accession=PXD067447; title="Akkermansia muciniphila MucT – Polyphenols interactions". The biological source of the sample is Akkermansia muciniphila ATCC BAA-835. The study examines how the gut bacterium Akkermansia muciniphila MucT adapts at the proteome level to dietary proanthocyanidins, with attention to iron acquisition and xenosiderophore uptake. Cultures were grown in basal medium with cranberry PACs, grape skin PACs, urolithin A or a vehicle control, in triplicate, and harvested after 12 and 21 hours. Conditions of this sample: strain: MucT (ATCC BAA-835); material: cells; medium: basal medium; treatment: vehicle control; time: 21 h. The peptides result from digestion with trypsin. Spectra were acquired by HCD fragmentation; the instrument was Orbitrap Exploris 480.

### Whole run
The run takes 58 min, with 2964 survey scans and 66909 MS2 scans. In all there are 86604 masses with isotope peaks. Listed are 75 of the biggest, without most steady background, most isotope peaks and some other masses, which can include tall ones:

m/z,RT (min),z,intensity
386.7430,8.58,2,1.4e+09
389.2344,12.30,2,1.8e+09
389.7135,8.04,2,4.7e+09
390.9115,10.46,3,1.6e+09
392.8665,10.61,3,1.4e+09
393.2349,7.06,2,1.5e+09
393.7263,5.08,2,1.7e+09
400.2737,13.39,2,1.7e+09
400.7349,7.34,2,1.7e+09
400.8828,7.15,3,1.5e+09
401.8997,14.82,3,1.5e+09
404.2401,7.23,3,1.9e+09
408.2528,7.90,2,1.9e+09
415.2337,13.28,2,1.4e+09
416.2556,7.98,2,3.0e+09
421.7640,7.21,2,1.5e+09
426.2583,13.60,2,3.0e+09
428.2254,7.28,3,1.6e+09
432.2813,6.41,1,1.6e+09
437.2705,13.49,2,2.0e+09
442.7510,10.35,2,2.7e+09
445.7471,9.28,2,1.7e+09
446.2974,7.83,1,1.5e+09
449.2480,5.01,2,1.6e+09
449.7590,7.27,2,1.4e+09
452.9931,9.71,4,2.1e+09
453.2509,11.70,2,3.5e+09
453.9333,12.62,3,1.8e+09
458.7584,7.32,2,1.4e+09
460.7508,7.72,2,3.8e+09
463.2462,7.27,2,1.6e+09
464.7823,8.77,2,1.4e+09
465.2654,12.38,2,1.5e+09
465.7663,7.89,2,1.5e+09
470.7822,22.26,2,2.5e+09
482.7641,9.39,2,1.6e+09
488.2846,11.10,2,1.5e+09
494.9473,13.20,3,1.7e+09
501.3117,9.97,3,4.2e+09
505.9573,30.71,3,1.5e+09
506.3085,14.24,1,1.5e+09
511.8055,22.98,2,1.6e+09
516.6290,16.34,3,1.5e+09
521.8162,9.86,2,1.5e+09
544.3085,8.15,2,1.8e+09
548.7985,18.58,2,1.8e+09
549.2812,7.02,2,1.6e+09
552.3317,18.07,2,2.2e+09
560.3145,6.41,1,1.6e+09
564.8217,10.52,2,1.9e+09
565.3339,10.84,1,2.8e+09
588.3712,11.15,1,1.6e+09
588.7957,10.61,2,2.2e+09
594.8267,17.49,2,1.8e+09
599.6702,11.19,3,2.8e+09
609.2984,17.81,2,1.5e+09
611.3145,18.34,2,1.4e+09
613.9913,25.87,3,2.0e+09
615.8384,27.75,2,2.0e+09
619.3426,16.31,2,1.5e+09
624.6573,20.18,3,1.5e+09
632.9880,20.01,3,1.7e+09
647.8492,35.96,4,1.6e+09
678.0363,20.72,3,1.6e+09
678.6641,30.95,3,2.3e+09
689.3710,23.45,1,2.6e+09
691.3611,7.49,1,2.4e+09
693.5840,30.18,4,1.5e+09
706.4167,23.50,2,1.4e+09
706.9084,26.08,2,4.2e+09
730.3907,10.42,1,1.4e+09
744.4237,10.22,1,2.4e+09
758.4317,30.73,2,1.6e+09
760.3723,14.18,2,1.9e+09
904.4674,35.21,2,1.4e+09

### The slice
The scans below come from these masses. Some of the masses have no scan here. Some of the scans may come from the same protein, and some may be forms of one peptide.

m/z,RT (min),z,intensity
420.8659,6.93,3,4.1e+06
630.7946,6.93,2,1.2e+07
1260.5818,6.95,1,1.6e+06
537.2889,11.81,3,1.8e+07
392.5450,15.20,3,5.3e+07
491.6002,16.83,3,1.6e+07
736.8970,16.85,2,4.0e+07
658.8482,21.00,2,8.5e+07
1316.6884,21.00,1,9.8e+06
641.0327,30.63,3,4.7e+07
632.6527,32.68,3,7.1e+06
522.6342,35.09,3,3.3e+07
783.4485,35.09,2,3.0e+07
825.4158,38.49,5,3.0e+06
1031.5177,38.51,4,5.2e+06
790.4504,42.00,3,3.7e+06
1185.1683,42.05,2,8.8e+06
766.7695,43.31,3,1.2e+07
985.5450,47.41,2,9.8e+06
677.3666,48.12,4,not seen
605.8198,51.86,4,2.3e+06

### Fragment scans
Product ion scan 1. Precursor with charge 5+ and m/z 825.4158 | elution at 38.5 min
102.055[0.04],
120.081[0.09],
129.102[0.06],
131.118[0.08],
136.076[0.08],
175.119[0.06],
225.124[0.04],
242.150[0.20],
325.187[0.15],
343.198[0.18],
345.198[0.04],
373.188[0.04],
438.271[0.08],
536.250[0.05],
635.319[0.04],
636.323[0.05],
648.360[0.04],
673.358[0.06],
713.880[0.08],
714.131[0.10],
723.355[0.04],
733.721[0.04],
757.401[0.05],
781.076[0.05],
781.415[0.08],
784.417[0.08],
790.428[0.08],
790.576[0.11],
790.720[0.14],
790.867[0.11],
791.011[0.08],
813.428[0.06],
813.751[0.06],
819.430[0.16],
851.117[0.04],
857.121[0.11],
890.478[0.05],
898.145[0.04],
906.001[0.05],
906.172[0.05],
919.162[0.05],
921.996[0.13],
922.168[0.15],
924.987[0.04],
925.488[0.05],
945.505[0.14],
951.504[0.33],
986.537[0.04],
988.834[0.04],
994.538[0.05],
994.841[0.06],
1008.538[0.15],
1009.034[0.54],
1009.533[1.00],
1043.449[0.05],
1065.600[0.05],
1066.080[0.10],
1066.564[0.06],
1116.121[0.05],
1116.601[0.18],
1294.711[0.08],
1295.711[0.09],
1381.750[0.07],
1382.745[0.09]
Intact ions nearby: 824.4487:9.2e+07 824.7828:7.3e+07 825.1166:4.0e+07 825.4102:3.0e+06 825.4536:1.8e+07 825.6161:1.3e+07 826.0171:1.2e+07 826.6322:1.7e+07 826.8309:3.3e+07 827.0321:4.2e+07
Identified fragments:
175.119 y1 +R
733.721 y20+++
757.401 y21+++ +A
781.076 y22+++ +A
819.430 y23+++ +D
857.121 y24+++ +L
919.162 y26+++ +SV
951.504 y27+++ +P
1043.449 b9
1009.533 y19-H2O++
102.055 immonium E
120.081 immonium F
136.076 immonium Y
781.415 y22+++ iso1
Putative peptide: YATMLDSFNVEPSVLDAAYAAQRGGADSITLHVRGDRR - tentative
Source protein: Pyridoxine 5'-phosphate synthase (pdxJ, B2URE7), if the peptide is right

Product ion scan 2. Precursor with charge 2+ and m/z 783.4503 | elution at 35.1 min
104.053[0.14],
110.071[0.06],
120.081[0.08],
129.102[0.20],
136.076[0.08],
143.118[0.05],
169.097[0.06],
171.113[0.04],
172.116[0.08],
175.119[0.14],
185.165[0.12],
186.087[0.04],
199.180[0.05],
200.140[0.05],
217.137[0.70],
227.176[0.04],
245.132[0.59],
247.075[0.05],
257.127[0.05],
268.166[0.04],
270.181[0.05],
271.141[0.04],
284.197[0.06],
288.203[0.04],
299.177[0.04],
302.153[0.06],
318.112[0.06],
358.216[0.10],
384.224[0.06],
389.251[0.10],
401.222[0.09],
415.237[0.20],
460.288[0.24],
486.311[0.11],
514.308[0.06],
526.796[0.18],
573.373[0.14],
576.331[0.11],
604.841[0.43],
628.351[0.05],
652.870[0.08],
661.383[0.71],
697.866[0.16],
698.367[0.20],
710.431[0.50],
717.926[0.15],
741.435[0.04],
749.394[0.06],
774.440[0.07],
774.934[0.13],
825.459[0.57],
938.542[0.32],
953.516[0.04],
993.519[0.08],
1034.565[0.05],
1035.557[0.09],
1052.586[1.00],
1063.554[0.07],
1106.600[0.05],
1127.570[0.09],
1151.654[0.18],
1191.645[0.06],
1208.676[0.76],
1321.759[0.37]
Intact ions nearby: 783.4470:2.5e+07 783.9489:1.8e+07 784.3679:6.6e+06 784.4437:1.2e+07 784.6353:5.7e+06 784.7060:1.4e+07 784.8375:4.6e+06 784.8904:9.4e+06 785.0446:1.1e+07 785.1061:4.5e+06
Identified fragments:
175.119 y1 +R
288.203 y2 +L
389.251 y3 +T
460.288 y4 +A
573.373 y5 +I
710.431 y6 +H
825.459 y7 +D
938.542 y8 +I
1052.586 y9 +N
526.796 y9++
1151.654 y10 +V
576.331 y10++
1208.676 y11 +G
604.841 y11++
1321.759 y12 +L
661.383 y12++
717.926 y13++ +L
245.132 b2 +ML
358.216 b3 +L
415.237 b4 +G
514.308 b5 +V
628.351 b6 +N
741.435 b7 +I
993.519 b9 +DH
1106.600 b10 +I
1035.557 y9-NH3
1191.645 y11-NH3
652.870 y12-NH3++
217.137 a2
486.311 a5
774.440 parent-H2O++
774.934 parent-NH3++
143.118 internal LG-CO
171.113 internal LG
199.180 internal LL-CO
227.176 internal LL
270.181 internal LGV
271.141 internal GVN
284.197 internal LLG
384.224 internal LGVN
104.053 immonium M
110.071 immonium H
Putative peptide: MLLGVNIDHIATLR - fairly confident
Source protein: Pyridoxine 5'-phosphate synthase (pdxJ, B2URE7)

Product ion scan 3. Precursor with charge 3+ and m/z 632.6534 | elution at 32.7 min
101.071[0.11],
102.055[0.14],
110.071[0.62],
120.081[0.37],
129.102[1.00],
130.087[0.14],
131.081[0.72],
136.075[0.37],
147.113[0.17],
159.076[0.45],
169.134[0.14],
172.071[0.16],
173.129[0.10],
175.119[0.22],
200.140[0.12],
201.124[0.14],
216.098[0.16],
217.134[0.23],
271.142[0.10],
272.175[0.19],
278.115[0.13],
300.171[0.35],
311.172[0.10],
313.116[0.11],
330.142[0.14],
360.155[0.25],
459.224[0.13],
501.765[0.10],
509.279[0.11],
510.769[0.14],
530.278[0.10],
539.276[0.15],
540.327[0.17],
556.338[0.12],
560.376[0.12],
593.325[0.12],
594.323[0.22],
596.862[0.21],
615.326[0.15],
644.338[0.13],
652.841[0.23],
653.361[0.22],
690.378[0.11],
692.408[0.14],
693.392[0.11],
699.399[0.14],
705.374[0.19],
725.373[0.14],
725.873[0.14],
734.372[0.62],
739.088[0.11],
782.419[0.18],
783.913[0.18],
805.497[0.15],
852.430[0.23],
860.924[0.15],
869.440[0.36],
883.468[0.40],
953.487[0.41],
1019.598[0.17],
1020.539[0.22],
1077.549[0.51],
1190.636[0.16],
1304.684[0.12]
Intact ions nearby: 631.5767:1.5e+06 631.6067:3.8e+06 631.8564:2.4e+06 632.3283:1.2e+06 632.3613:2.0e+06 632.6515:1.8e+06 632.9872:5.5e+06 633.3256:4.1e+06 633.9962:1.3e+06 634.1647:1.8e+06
Identified fragments:
175.119 y1 +R
782.419 y6
883.468 y7 +T
1020.539 y8 +H
510.769 y8++
1077.549 y9 +G
539.276 y9++
1190.636 y10 +L
1304.684 y11 +N
652.841 y11++
734.372 y12++ +Y
783.913 y13++ +V
869.440 y15++ +GN
159.076 b2 +SA
216.098 b3 +G
330.142 b4 +N
501.765 y8-H2O++
530.278 y9-H2O++
644.338 y11-NH3++
725.373 y12-H2O++
860.924 y15-NH3++
313.116 b4-NH3
131.081 a2
172.071 internal GN
271.142 internal GNV
278.115 internal YN
102.055 immonium E
110.071 immonium H
120.081 immonium F
136.075 immonium Y
725.873 y12-H2O++ iso1
Putative peptide: SAGNVYNLGHTEFFLAR - confident
Source protein: 4-hydroxy-3-methylbut-2-enyl diphosphate reductase (ispH, B2UM22)

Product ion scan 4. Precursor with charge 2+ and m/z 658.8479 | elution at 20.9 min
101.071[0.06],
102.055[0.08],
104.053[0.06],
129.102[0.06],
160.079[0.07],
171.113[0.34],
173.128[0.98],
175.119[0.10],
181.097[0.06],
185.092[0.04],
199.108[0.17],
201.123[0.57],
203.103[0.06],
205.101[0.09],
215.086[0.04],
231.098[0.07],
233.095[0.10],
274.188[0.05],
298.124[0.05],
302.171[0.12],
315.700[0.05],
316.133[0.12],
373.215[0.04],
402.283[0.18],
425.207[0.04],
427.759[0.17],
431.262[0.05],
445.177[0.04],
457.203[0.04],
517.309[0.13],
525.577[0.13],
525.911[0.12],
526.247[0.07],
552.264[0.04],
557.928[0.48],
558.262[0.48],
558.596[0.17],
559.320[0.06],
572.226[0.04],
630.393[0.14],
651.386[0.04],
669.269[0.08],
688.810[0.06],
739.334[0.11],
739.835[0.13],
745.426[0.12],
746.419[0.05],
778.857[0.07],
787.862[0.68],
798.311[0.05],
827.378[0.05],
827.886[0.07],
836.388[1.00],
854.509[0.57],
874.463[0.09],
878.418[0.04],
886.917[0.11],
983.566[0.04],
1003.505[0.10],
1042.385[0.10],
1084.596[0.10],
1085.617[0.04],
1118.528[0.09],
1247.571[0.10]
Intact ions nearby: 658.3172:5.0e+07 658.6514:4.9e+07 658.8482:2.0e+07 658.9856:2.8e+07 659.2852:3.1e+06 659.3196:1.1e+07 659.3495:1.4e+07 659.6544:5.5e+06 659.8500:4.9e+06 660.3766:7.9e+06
Identified fragments:
431.262 y4
559.320 y5 +Q
854.509 y8 +PVV
427.759 y8++
1084.596 y10 +TE
233.095 b2 +MT
129.102 y1-H2O
215.086 b2-H2O
316.133 b3-H2O
445.177 b4-H2O
205.101 a2
101.071 immonium Q
102.055 immonium E
104.053 immonium M
Putative peptide: MTTEPVVQNLGK - fairly confident
Source protein: 4-hydroxy-3-methylbut-2-enyl diphosphate reductase (ispH, B2UM22)
Probable co-eluting peptide: TVTPPTEEDEEDLDKVR [z=3] - y1 175.119, b2 201.123, y2 274.188, b3 302.171, y3 402.283, y4 517.309, y5 630.393, y7 874.463, y8 1003.505, y9 1118.528, y10 1247.571

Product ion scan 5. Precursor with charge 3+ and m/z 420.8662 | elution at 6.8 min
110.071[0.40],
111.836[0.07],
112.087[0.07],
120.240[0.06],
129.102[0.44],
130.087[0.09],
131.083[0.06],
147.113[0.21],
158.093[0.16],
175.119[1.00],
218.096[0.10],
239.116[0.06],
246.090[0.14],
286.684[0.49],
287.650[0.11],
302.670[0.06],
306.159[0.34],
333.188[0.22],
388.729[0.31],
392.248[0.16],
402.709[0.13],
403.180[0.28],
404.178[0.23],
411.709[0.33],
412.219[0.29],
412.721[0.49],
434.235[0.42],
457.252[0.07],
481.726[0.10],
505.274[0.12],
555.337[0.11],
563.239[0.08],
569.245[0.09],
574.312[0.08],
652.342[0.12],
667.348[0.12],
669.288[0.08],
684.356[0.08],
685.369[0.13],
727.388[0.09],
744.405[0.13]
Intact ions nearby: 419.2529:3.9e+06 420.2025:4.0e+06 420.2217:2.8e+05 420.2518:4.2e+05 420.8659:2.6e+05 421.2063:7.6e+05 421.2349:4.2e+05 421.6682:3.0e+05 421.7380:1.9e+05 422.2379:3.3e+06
Identified fragments:
175.119 y1 +R
333.188 y3 +AS
434.235 y4 +T
505.274 y5 +A
669.288 b6
158.093 y1-NH3
287.650 y6-H2O++
110.071 immonium H
112.087 immonium R-NH3
Putative peptide: ATHEETSATASR - confident
Source protein: 4-hydroxy-3-methylbut-2-enyl diphosphate reductase (ispH, B2UM22)

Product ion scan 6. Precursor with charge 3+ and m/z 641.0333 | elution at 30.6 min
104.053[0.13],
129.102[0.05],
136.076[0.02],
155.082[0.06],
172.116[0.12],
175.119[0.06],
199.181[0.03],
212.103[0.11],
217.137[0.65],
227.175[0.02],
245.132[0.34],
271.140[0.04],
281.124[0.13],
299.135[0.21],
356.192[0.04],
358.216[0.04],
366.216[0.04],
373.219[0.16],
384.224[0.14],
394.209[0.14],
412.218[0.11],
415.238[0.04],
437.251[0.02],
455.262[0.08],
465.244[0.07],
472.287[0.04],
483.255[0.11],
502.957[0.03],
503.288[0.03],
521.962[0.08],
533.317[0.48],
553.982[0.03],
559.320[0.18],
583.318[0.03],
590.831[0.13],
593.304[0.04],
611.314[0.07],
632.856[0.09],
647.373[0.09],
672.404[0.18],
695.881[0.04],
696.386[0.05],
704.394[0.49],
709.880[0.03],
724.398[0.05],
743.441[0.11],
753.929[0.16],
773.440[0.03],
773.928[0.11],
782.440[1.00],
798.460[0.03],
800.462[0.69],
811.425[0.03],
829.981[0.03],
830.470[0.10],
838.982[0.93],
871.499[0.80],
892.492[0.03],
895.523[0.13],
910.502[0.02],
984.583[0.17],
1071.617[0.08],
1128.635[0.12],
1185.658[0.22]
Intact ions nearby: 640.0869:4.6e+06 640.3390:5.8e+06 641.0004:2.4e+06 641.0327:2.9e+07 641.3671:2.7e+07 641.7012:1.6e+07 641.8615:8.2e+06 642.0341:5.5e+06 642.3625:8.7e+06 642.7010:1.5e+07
Relative to scan 2, the neutral mass is about 355.19 Da heavier. The peaks in common include scan 2's b2, b3, b4 and y1. Moved by the same mass, divided by the ion's charge: scan 2's y9++ to 704.394 (y12++ here), y10++ to 753.929 (y13++ here), y11++ to 782.440 (y14++ here), y12++ to 838.982 (y15++ here), y13++ to 895.523 (y16++ here).
Identified fragments:
175.119 y1 +R
533.317 y9++
590.831 y10++ +D
647.373 y11++ +I
704.394 y12++ +N
753.929 y13++ +V
782.440 y14++ +G
521.962 y14+++
838.982 y15++ +L
895.523 y16++ +L
245.132 b2 +ML
358.216 b3 +L
415.238 b4 +G
696.386 b13++
798.460 y7-NH3
695.881 y12-NH3++
773.440 y14-H2O++
773.928 y14-NH3++
829.981 y15-H2O++
830.470 y15-NH3++
217.137 a2
199.181 internal LL-CO
227.175 internal LL
271.140 internal GVN
384.224 internal LGVN
104.053 immonium M
Putative peptide: MLLGVNIDHIATLRQAR - confident
Source protein: Pyridoxine 5'-phosphate synthase (pdxJ, B2URE7)

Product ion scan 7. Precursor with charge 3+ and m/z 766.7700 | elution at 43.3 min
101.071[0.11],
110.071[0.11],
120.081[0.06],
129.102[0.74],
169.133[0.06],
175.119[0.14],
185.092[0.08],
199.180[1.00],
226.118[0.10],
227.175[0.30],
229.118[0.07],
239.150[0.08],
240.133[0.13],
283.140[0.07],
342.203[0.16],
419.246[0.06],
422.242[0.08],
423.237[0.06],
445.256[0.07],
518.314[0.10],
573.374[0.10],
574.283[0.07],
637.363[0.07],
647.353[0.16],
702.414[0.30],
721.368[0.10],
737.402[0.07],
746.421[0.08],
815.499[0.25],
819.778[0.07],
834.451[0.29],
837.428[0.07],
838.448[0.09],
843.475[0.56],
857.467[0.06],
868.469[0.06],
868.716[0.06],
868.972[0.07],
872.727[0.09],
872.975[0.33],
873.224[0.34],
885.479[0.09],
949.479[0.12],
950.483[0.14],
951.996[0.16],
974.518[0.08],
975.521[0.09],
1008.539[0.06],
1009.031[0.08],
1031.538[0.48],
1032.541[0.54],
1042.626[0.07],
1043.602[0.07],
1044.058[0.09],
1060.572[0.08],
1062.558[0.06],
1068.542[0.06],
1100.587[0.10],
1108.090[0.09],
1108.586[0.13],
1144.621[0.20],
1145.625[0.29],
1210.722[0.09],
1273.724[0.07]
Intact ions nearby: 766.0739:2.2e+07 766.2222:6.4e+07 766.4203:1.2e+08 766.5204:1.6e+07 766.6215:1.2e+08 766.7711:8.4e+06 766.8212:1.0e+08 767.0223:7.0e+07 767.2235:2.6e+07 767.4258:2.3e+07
Identified fragments:
175.119 y1 +R
573.374 y5
702.414 y6 +E
815.499 y7 +I
1042.626 y9 +NL
1210.722 y11 +PA
Putative peptide: SLKVGITAGASCPANLIEATILR - fairly confident
Source protein: 4-hydroxy-3-methylbut-2-enyl diphosphate reductase (ispH, B2UM22)
Probable co-eluting peptide: LLDPPLHEFLPQTKEQQLDLAQKIGMPVEVIMR [z=5] - b2 227.175, b3 342.203, y3 419.246, y4 518.314, y5 647.353, y6 746.421, y7 843.475, y8 974.518, y9 1031.538, b9 1062.558, y10 1144.621

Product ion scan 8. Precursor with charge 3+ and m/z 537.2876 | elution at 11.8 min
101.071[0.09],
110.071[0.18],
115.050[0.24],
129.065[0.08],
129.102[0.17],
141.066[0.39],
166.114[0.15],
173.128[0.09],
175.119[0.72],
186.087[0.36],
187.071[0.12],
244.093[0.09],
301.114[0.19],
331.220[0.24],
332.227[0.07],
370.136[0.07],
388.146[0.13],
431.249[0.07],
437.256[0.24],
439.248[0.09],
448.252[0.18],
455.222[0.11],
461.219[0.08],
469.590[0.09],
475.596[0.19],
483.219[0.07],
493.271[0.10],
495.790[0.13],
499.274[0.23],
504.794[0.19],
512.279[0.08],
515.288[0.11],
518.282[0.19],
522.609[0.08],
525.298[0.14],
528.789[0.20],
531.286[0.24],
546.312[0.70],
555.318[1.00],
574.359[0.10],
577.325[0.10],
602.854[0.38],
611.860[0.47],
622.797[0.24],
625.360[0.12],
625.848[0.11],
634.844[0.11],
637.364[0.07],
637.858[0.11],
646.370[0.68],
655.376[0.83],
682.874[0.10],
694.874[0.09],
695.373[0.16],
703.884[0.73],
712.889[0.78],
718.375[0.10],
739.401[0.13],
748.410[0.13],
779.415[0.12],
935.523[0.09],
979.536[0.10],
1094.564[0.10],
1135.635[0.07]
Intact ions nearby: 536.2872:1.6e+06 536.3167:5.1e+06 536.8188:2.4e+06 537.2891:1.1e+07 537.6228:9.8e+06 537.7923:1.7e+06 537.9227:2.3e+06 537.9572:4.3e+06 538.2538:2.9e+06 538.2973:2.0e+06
Identified fragments:
175.119 y1 +R
331.220 y2 +R
166.114 y2++
448.252 y7++
504.794 y8++ +L
555.318 y9++ +T
611.860 y10++ +I
655.376 y11++ +S
712.889 y12++ +D
475.596 y12+++
748.410 y13++ +A
499.274 y13+++
518.282 y14+++ +G
115.050 b2 +GG
186.087 b3 +A
301.114 b4 +D
388.146 b5 +S
718.375 b14++
439.248 y7-H2O++
495.790 y8-H2O++
546.312 y9-H2O++
602.854 y10-H2O++
646.370 y11-H2O++
703.884 y12-H2O++
739.401 y13-H2O++
370.136 b5-H2O
483.219 b6-H2O
531.286 parent-H2O+++
101.071 internal GA-CO
129.065 internal GA
187.071 internal AD
244.093 internal GAD
110.071 immonium H
Putative peptide: GGADSITLHVRGDRR - confident
Source protein: Pyridoxine 5'-phosphate synthase (pdxJ, B2URE7)

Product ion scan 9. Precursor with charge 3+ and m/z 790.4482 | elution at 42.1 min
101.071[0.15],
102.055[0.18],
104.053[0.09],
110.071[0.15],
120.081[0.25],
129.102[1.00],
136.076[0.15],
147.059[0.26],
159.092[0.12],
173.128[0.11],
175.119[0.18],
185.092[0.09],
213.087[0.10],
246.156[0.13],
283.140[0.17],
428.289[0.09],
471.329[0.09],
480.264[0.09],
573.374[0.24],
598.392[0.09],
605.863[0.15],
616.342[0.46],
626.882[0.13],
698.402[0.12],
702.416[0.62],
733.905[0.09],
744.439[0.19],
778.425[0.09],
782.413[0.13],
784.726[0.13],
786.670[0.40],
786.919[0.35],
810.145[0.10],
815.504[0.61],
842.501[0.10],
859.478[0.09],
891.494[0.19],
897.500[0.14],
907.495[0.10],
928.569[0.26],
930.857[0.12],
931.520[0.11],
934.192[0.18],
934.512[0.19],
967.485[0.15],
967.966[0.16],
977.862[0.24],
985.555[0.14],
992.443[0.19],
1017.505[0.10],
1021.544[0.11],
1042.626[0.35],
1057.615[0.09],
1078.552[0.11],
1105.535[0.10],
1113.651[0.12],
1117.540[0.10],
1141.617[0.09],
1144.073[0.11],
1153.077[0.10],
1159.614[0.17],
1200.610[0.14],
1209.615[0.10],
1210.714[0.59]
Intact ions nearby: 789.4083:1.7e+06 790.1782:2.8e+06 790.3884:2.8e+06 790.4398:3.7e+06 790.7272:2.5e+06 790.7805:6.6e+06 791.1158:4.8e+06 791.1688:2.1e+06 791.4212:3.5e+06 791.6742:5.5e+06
Compared with scan 7, this peptide measures about 71.03 Da heavier. Shared peaks include scan 7's y1, y5, y6, y7, y9 and y11.
Identified fragments:
175.119 y1 +R
573.374 y5
702.416 y6 +E
815.504 y7 +I
1042.626 y9 +NL
1113.651 y10 +A
1210.714 y11 +P
605.863 y11++
428.289 b4
598.392 b6 +GI
985.555 b11
1159.614 b12 +C[Propionamide]
934.512 b19++
1141.617 b12-H2O
173.128 a2
283.140 internal PAN
102.055 immonium E
Putative peptide: SLKVGITAGASC[Propionamide]PANLIEATILR - fairly confident
Source protein: 4-hydroxy-3-methylbut-2-enyl diphosphate reductase (ispH, B2UM22)

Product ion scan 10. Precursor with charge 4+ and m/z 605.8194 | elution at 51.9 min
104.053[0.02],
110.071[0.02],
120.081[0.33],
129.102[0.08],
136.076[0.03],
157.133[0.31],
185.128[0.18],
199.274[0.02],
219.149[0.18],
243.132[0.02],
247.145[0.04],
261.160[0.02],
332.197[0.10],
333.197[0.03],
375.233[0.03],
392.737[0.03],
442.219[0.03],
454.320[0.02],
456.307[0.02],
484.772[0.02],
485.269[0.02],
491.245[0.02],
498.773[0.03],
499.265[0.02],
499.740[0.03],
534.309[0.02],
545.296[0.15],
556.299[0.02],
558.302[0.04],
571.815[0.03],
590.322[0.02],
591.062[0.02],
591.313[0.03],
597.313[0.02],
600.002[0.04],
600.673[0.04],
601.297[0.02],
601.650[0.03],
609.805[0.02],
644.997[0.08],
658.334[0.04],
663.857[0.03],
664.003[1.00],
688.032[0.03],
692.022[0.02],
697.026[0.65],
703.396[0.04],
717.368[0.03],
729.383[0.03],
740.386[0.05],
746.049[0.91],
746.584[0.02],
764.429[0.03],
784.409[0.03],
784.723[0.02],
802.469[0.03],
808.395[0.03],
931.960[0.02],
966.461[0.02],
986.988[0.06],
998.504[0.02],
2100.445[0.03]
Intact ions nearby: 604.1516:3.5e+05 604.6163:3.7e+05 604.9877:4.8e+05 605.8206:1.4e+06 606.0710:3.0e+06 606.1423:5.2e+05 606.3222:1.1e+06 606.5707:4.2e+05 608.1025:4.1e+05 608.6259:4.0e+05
Identified fragments:
375.233 y3 +RLS
545.296 y9++
558.302 y14+++
644.997 y16+++ +ME
664.003 y17+++ +G
697.026 y18+++ +V
746.049 y19+++ +F
185.128 b2 +AL
332.197 b3 +F
601.297 y10-NH3++
986.988 y17-NH3++
157.133 a2
219.149 internal FV-CO
247.145 internal FV
261.160 internal LF
104.053 immonium M
120.081 immonium F
Putative peptide: ALFVGMEQAVREMRQAIDRLS - fairly confident
Source protein: Pyridoxine 5'-phosphate synthase (pdxJ, B2URE7)

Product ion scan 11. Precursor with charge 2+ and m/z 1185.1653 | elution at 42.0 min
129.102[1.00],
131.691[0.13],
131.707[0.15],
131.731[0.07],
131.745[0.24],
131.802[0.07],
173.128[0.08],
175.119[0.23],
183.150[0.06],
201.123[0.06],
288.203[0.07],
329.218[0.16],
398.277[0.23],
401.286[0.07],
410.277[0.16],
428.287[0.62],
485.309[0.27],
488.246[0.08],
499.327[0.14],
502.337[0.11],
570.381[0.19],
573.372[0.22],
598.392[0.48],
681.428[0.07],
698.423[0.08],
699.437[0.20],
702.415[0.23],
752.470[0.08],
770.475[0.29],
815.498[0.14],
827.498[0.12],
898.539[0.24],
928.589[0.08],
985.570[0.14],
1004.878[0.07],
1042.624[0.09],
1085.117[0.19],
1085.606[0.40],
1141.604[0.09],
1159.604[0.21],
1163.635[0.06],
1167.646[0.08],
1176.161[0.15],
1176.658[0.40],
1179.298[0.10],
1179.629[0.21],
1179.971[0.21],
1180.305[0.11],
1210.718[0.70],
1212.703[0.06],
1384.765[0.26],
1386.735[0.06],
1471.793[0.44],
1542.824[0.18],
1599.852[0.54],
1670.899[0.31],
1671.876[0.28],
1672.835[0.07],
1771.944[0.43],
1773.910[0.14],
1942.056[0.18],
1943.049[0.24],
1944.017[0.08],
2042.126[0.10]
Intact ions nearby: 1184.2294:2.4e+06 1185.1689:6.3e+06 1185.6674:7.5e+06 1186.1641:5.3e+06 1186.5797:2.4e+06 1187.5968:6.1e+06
The same neutral mass as scan 9, at another charge and at about the same time. Recurring here: scan 9's b11, b12, y1, y5, y6, y7, y9 and y11.
Identified fragments:
175.119 y1 +R
288.203 y2 +L
401.286 y3 +I
502.337 y4 +T
573.372 y5 +A
702.415 y6 +E
815.498 y7 +I
928.589 y8 +L
1042.624 y9 +N
1210.718 y11 +PA
1384.765 y12 +C[Propionamide]
1471.793 y13 +S
1542.824 y14 +A
1599.852 y15 +G
1670.899 y16 +A
1771.944 y17 +T
1942.056 y19 +GI
1085.117 y21++ +KV
201.123 b2 +SL
329.218 b3 +K
428.287 b4 +V
485.309 b5 +G
598.392 b6 +I
699.437 b7 +T
770.475 b8 +A
827.498 b9 +G
898.539 b10 +A
985.570 b11 +S
1159.604 b12 +C[Propionamide]
410.277 b4-H2O
681.428 b7-H2O
752.470 b8-H2O
1141.604 b12-H2O
173.128 a2
1176.161 parent-H2O++
1176.658 parent-NH3++
398.277 internal LKVG
1943.049 y19 iso1
Putative peptide: SLKVGITAGASC[Propionamide]PANLIEATILR - fairly confident
Source protein: 4-hydroxy-3-methylbut-2-enyl diphosphate reductase (ispH, B2UM22)

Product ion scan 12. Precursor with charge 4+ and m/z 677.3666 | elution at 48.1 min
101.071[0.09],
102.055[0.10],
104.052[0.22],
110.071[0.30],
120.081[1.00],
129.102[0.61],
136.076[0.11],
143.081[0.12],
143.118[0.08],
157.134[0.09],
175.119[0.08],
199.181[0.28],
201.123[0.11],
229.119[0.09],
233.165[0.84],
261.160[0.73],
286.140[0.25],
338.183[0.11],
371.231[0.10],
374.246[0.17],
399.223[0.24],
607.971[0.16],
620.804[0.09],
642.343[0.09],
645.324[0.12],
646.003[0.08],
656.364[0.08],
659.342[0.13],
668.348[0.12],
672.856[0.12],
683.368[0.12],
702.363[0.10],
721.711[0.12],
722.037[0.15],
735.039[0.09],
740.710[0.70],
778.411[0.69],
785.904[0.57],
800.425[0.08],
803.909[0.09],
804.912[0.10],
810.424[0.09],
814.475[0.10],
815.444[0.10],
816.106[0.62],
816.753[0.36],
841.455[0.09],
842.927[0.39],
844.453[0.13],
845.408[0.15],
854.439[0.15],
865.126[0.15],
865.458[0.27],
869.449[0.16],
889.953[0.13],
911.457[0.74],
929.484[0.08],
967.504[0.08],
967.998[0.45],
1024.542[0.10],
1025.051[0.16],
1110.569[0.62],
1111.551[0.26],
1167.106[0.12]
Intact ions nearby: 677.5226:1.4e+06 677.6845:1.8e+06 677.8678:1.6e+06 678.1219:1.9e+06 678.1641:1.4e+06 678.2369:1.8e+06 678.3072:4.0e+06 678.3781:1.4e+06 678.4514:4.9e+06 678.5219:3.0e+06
Identified fragments:
175.119 y1 +R
672.856 y11++
785.904 y13++ +PE
842.927 y14++ +N
911.457 y15++ +H
607.971 y15+++
967.998 y16++ +I
1024.542 y17++ +I
683.368 y17+++
721.711 y18+++ +D
1110.569 y19++ +G
740.710 y19+++
1167.106 y20++ +I
778.411 y20+++
816.106 y21+++ +L
865.126 y22+++ +F
261.160 b2 +IF
374.246 b3 +L
233.165 a2
201.123 internal DI-CO
229.119 internal DI
286.140 internal IGD
399.223 internal LIGD
101.071 immonium Q
102.055 immonium E
104.052 immonium M
110.071 immonium H
120.081 immonium F
865.458 y22+++ iso1
1025.051 y17++ iso1
Putative peptide: IFLIGDIIHNPEVNRQLEEMGIR - confident
Source protein: 4-hydroxy-3-methylbut-2-enyl diphosphate reductase (ispH, B2UM22)

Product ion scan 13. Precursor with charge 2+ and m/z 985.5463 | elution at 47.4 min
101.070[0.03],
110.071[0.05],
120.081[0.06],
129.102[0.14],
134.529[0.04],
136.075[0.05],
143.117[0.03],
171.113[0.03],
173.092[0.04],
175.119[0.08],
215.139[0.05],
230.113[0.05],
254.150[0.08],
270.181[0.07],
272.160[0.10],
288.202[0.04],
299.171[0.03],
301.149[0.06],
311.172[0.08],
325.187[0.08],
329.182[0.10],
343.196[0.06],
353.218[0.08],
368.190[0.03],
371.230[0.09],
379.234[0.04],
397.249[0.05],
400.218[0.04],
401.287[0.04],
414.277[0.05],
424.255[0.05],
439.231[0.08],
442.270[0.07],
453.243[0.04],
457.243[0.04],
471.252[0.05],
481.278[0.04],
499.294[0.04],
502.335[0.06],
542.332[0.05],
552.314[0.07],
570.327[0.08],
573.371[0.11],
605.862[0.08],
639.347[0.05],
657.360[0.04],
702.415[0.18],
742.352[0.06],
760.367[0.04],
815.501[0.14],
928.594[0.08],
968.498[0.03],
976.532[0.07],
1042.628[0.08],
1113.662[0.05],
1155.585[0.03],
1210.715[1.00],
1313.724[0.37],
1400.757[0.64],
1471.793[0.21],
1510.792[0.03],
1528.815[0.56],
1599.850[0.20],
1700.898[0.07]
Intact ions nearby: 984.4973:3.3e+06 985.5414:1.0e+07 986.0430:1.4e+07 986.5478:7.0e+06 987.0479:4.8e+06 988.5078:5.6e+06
Relative to scan 7, this peptide measures about 328.21 Da lighter. The peaks in common include that scan's y1, y5, y6, y7, y9 and y11.
Identified fragments:
175.119 y1 +R
288.202 y2 +L
401.287 y3 +I
502.335 y4 +T
573.371 y5 +A
702.415 y6 +E
815.501 y7 +I
928.594 y8 +L
1042.628 y9 +N
1113.662 y10 +A
1210.715 y11 +P
605.862 y11++
1313.724 y12 +C
1400.757 y13 +S
1471.793 y14 +A
1528.815 y15 +G
1599.850 y16 +A
1700.898 y17 +T
270.181 b3 +VGI
371.230 b4 +T
442.270 b5 +A
499.294 b6 +G
570.327 b7 +A
657.360 b8 +S
760.367 b9 +C
1155.585 b13
1510.792 y15-H2O
353.218 b4-H2O
424.255 b5-H2O
481.278 b6-H2O
552.314 b7-H2O
639.347 b8-H2O
742.352 b9-H2O
129.102 a2
542.332 a7
976.532 parent-H2O++
143.117 internal GI-CO
171.113 internal GI
173.092 internal TA
215.139 internal IT
230.113 internal TAG
254.150 internal GIT-H2O
272.160 internal GIT
299.171 internal ANL
301.149 internal TAGA
343.196 internal GITA
Putative peptide: VGITAGASCPANLIEATILR - confident
Source protein: 4-hydroxy-3-methylbut-2-enyl diphosphate reductase (ispH, B2UM22)

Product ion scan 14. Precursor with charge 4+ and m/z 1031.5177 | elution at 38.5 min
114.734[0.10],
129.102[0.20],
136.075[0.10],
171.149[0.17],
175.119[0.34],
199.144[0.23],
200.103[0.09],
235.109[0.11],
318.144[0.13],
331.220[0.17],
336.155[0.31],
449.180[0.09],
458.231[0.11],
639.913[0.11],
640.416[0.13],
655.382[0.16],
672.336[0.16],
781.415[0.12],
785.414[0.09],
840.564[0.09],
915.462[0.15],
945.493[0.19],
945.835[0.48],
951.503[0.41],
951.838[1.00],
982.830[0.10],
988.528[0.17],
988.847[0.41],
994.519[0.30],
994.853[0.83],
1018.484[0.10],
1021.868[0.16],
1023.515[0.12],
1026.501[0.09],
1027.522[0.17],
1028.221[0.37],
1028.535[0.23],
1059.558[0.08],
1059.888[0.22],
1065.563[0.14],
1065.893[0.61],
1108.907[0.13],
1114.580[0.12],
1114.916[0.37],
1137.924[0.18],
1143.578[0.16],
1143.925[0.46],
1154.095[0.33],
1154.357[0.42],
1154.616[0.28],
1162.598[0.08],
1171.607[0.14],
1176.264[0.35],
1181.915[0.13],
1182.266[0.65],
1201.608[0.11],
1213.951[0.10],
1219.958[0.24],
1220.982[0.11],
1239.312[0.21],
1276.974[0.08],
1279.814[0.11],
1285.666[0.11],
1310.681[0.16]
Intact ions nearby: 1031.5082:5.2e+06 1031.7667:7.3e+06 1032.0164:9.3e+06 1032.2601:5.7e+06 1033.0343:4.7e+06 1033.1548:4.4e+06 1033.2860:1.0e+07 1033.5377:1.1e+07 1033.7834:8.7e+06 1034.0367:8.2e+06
Against scan 8, the neutral mass is about 2513.20 Da heavier. Recurring here: scan 8's y1, y2 and y11++.
Identified fragments:
175.119 y1 +R
331.220 y2 +R
655.382 y11++
951.503 y27+++
994.519 y28+++ +E
1027.522 y29+++ +V
1065.563 y30+++ +N
1114.580 y31+++ +F
1143.578 y32+++ +S
1181.915 y33+++ +D
235.109 b2 +YA
336.155 b3 +T
1162.598 y22-NH3++
318.144 b3-H2O
449.180 b4-H2O
136.075 immonium Y
951.838 y27+++ iso1
994.853 y28+++ iso1
1114.916 y31+++ iso1
Putative peptide: YATMLDSFNVEPSVLDAAYAAQRGGADSITLHVRGDRR - fairly confident
Source protein: Pyridoxine 5'-phosphate synthase (pdxJ, B2URE7)

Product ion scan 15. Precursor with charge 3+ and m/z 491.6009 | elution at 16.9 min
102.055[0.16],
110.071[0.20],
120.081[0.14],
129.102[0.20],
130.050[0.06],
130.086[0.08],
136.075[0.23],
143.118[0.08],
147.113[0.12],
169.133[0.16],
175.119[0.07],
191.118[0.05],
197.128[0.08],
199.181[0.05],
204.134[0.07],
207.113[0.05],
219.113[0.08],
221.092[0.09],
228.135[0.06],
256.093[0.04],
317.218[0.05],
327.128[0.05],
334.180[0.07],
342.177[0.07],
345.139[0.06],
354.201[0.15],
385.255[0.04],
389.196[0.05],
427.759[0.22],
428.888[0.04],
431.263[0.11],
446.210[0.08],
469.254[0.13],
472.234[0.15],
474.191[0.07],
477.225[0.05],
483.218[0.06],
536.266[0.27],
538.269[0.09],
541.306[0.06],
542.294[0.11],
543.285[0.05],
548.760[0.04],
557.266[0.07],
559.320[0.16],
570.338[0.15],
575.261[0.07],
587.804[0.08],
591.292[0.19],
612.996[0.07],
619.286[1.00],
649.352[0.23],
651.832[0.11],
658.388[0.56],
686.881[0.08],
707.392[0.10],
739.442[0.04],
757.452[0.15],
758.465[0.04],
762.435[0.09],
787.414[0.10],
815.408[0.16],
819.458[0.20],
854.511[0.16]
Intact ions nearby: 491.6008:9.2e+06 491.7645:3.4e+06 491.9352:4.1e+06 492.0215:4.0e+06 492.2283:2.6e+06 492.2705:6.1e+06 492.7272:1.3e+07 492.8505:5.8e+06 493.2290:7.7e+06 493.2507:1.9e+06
Against scan 4, this peptide measures about 156.10 Da heavier. Recurring here: that scan's y4, y5, y8 and y8++. Shifted by that mass: that scan's b2 to 389.196 (b3 here).
Identified fragments:
147.113 y1 +K
204.134 y2 +G
317.218 y3 +L
431.263 y4 +N
559.320 y5 +Q
658.388 y6 +V
757.452 y7 +V
854.511 y8 +P
427.759 y8++
389.196 b3 +RMT
619.286 b5 +TE
815.408 b7 +PV
129.102 y1-H2O
130.086 y1-NH3
542.294 y5-NH3
472.234 b4-H2O
591.292 a5
787.414 a7
342.177 internal VQN
102.055 immonium E
Putative peptide: RMTTEPVVQNLGK - confident
Source protein: 4-hydroxy-3-methylbut-2-enyl diphosphate reductase (ispH, B2UM22)

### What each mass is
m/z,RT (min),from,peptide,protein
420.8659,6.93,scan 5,ATHEETSATASR,ispH
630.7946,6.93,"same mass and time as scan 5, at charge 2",ATHEETSATASR,ispH
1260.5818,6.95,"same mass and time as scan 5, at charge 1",ATHEETSATASR,ispH
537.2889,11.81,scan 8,GGADSITLHVRGDRR,pdxJ
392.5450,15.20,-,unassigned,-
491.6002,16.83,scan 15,RMTTEPVVQNLGK,ispH
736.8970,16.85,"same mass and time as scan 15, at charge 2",RMTTEPVVQNLGK,ispH
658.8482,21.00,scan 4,MTTEPVVQNLGK,ispH
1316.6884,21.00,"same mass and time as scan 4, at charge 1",MTTEPVVQNLGK,ispH
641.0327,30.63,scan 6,MLLGVNIDHIATLRQAR,pdxJ
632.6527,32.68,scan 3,SAGNVYNLGHTEFFLAR,ispH
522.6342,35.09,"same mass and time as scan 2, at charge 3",MLLGVNIDHIATLR,pdxJ
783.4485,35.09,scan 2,MLLGVNIDHIATLR,pdxJ
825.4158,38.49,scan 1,YATMLDSFNVEPSVLDAAYAAQRGGADSITLHVRGDRR (uncertain),"pdxJ, if the peptide is right"
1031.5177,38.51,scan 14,YATMLDSFNVEPSVLDAAYAAQRGGADSITLHVRGDRR,pdxJ
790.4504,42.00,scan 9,SLKVGITAGASC[Propionamide]PANLIEATILR,ispH
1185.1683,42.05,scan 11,SLKVGITAGASC[Propionamide]PANLIEATILR,ispH
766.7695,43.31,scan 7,SLKVGITAGASCPANLIEATILR,ispH
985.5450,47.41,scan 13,VGITAGASCPANLIEATILR,ispH
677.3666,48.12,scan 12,IFLIGDIIHNPEVNRQLEEMGIR,ispH
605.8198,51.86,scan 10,ALFVGMEQAVREMRQAIDRLS,pdxJ

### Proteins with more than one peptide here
- Scans 2, 6, 8, 10 and 14: 5 peptides of Pyridoxine 5'-phosphate synthase (pdxJ, B2URE7). These scans cover residues 1-55 and 226-246 of its 246 residues. Scan 1 may belong here too.
- Scans 3, 4, 5, 7, 9, 11, 12, 13 and 15: 7 peptides of 4-hydroxy-3-methylbut-2-enyl diphosphate reductase (ispH, B2UM22). These scans cover residues 40-56, 83-105, 178-189 and 358-393 of its 399 residues.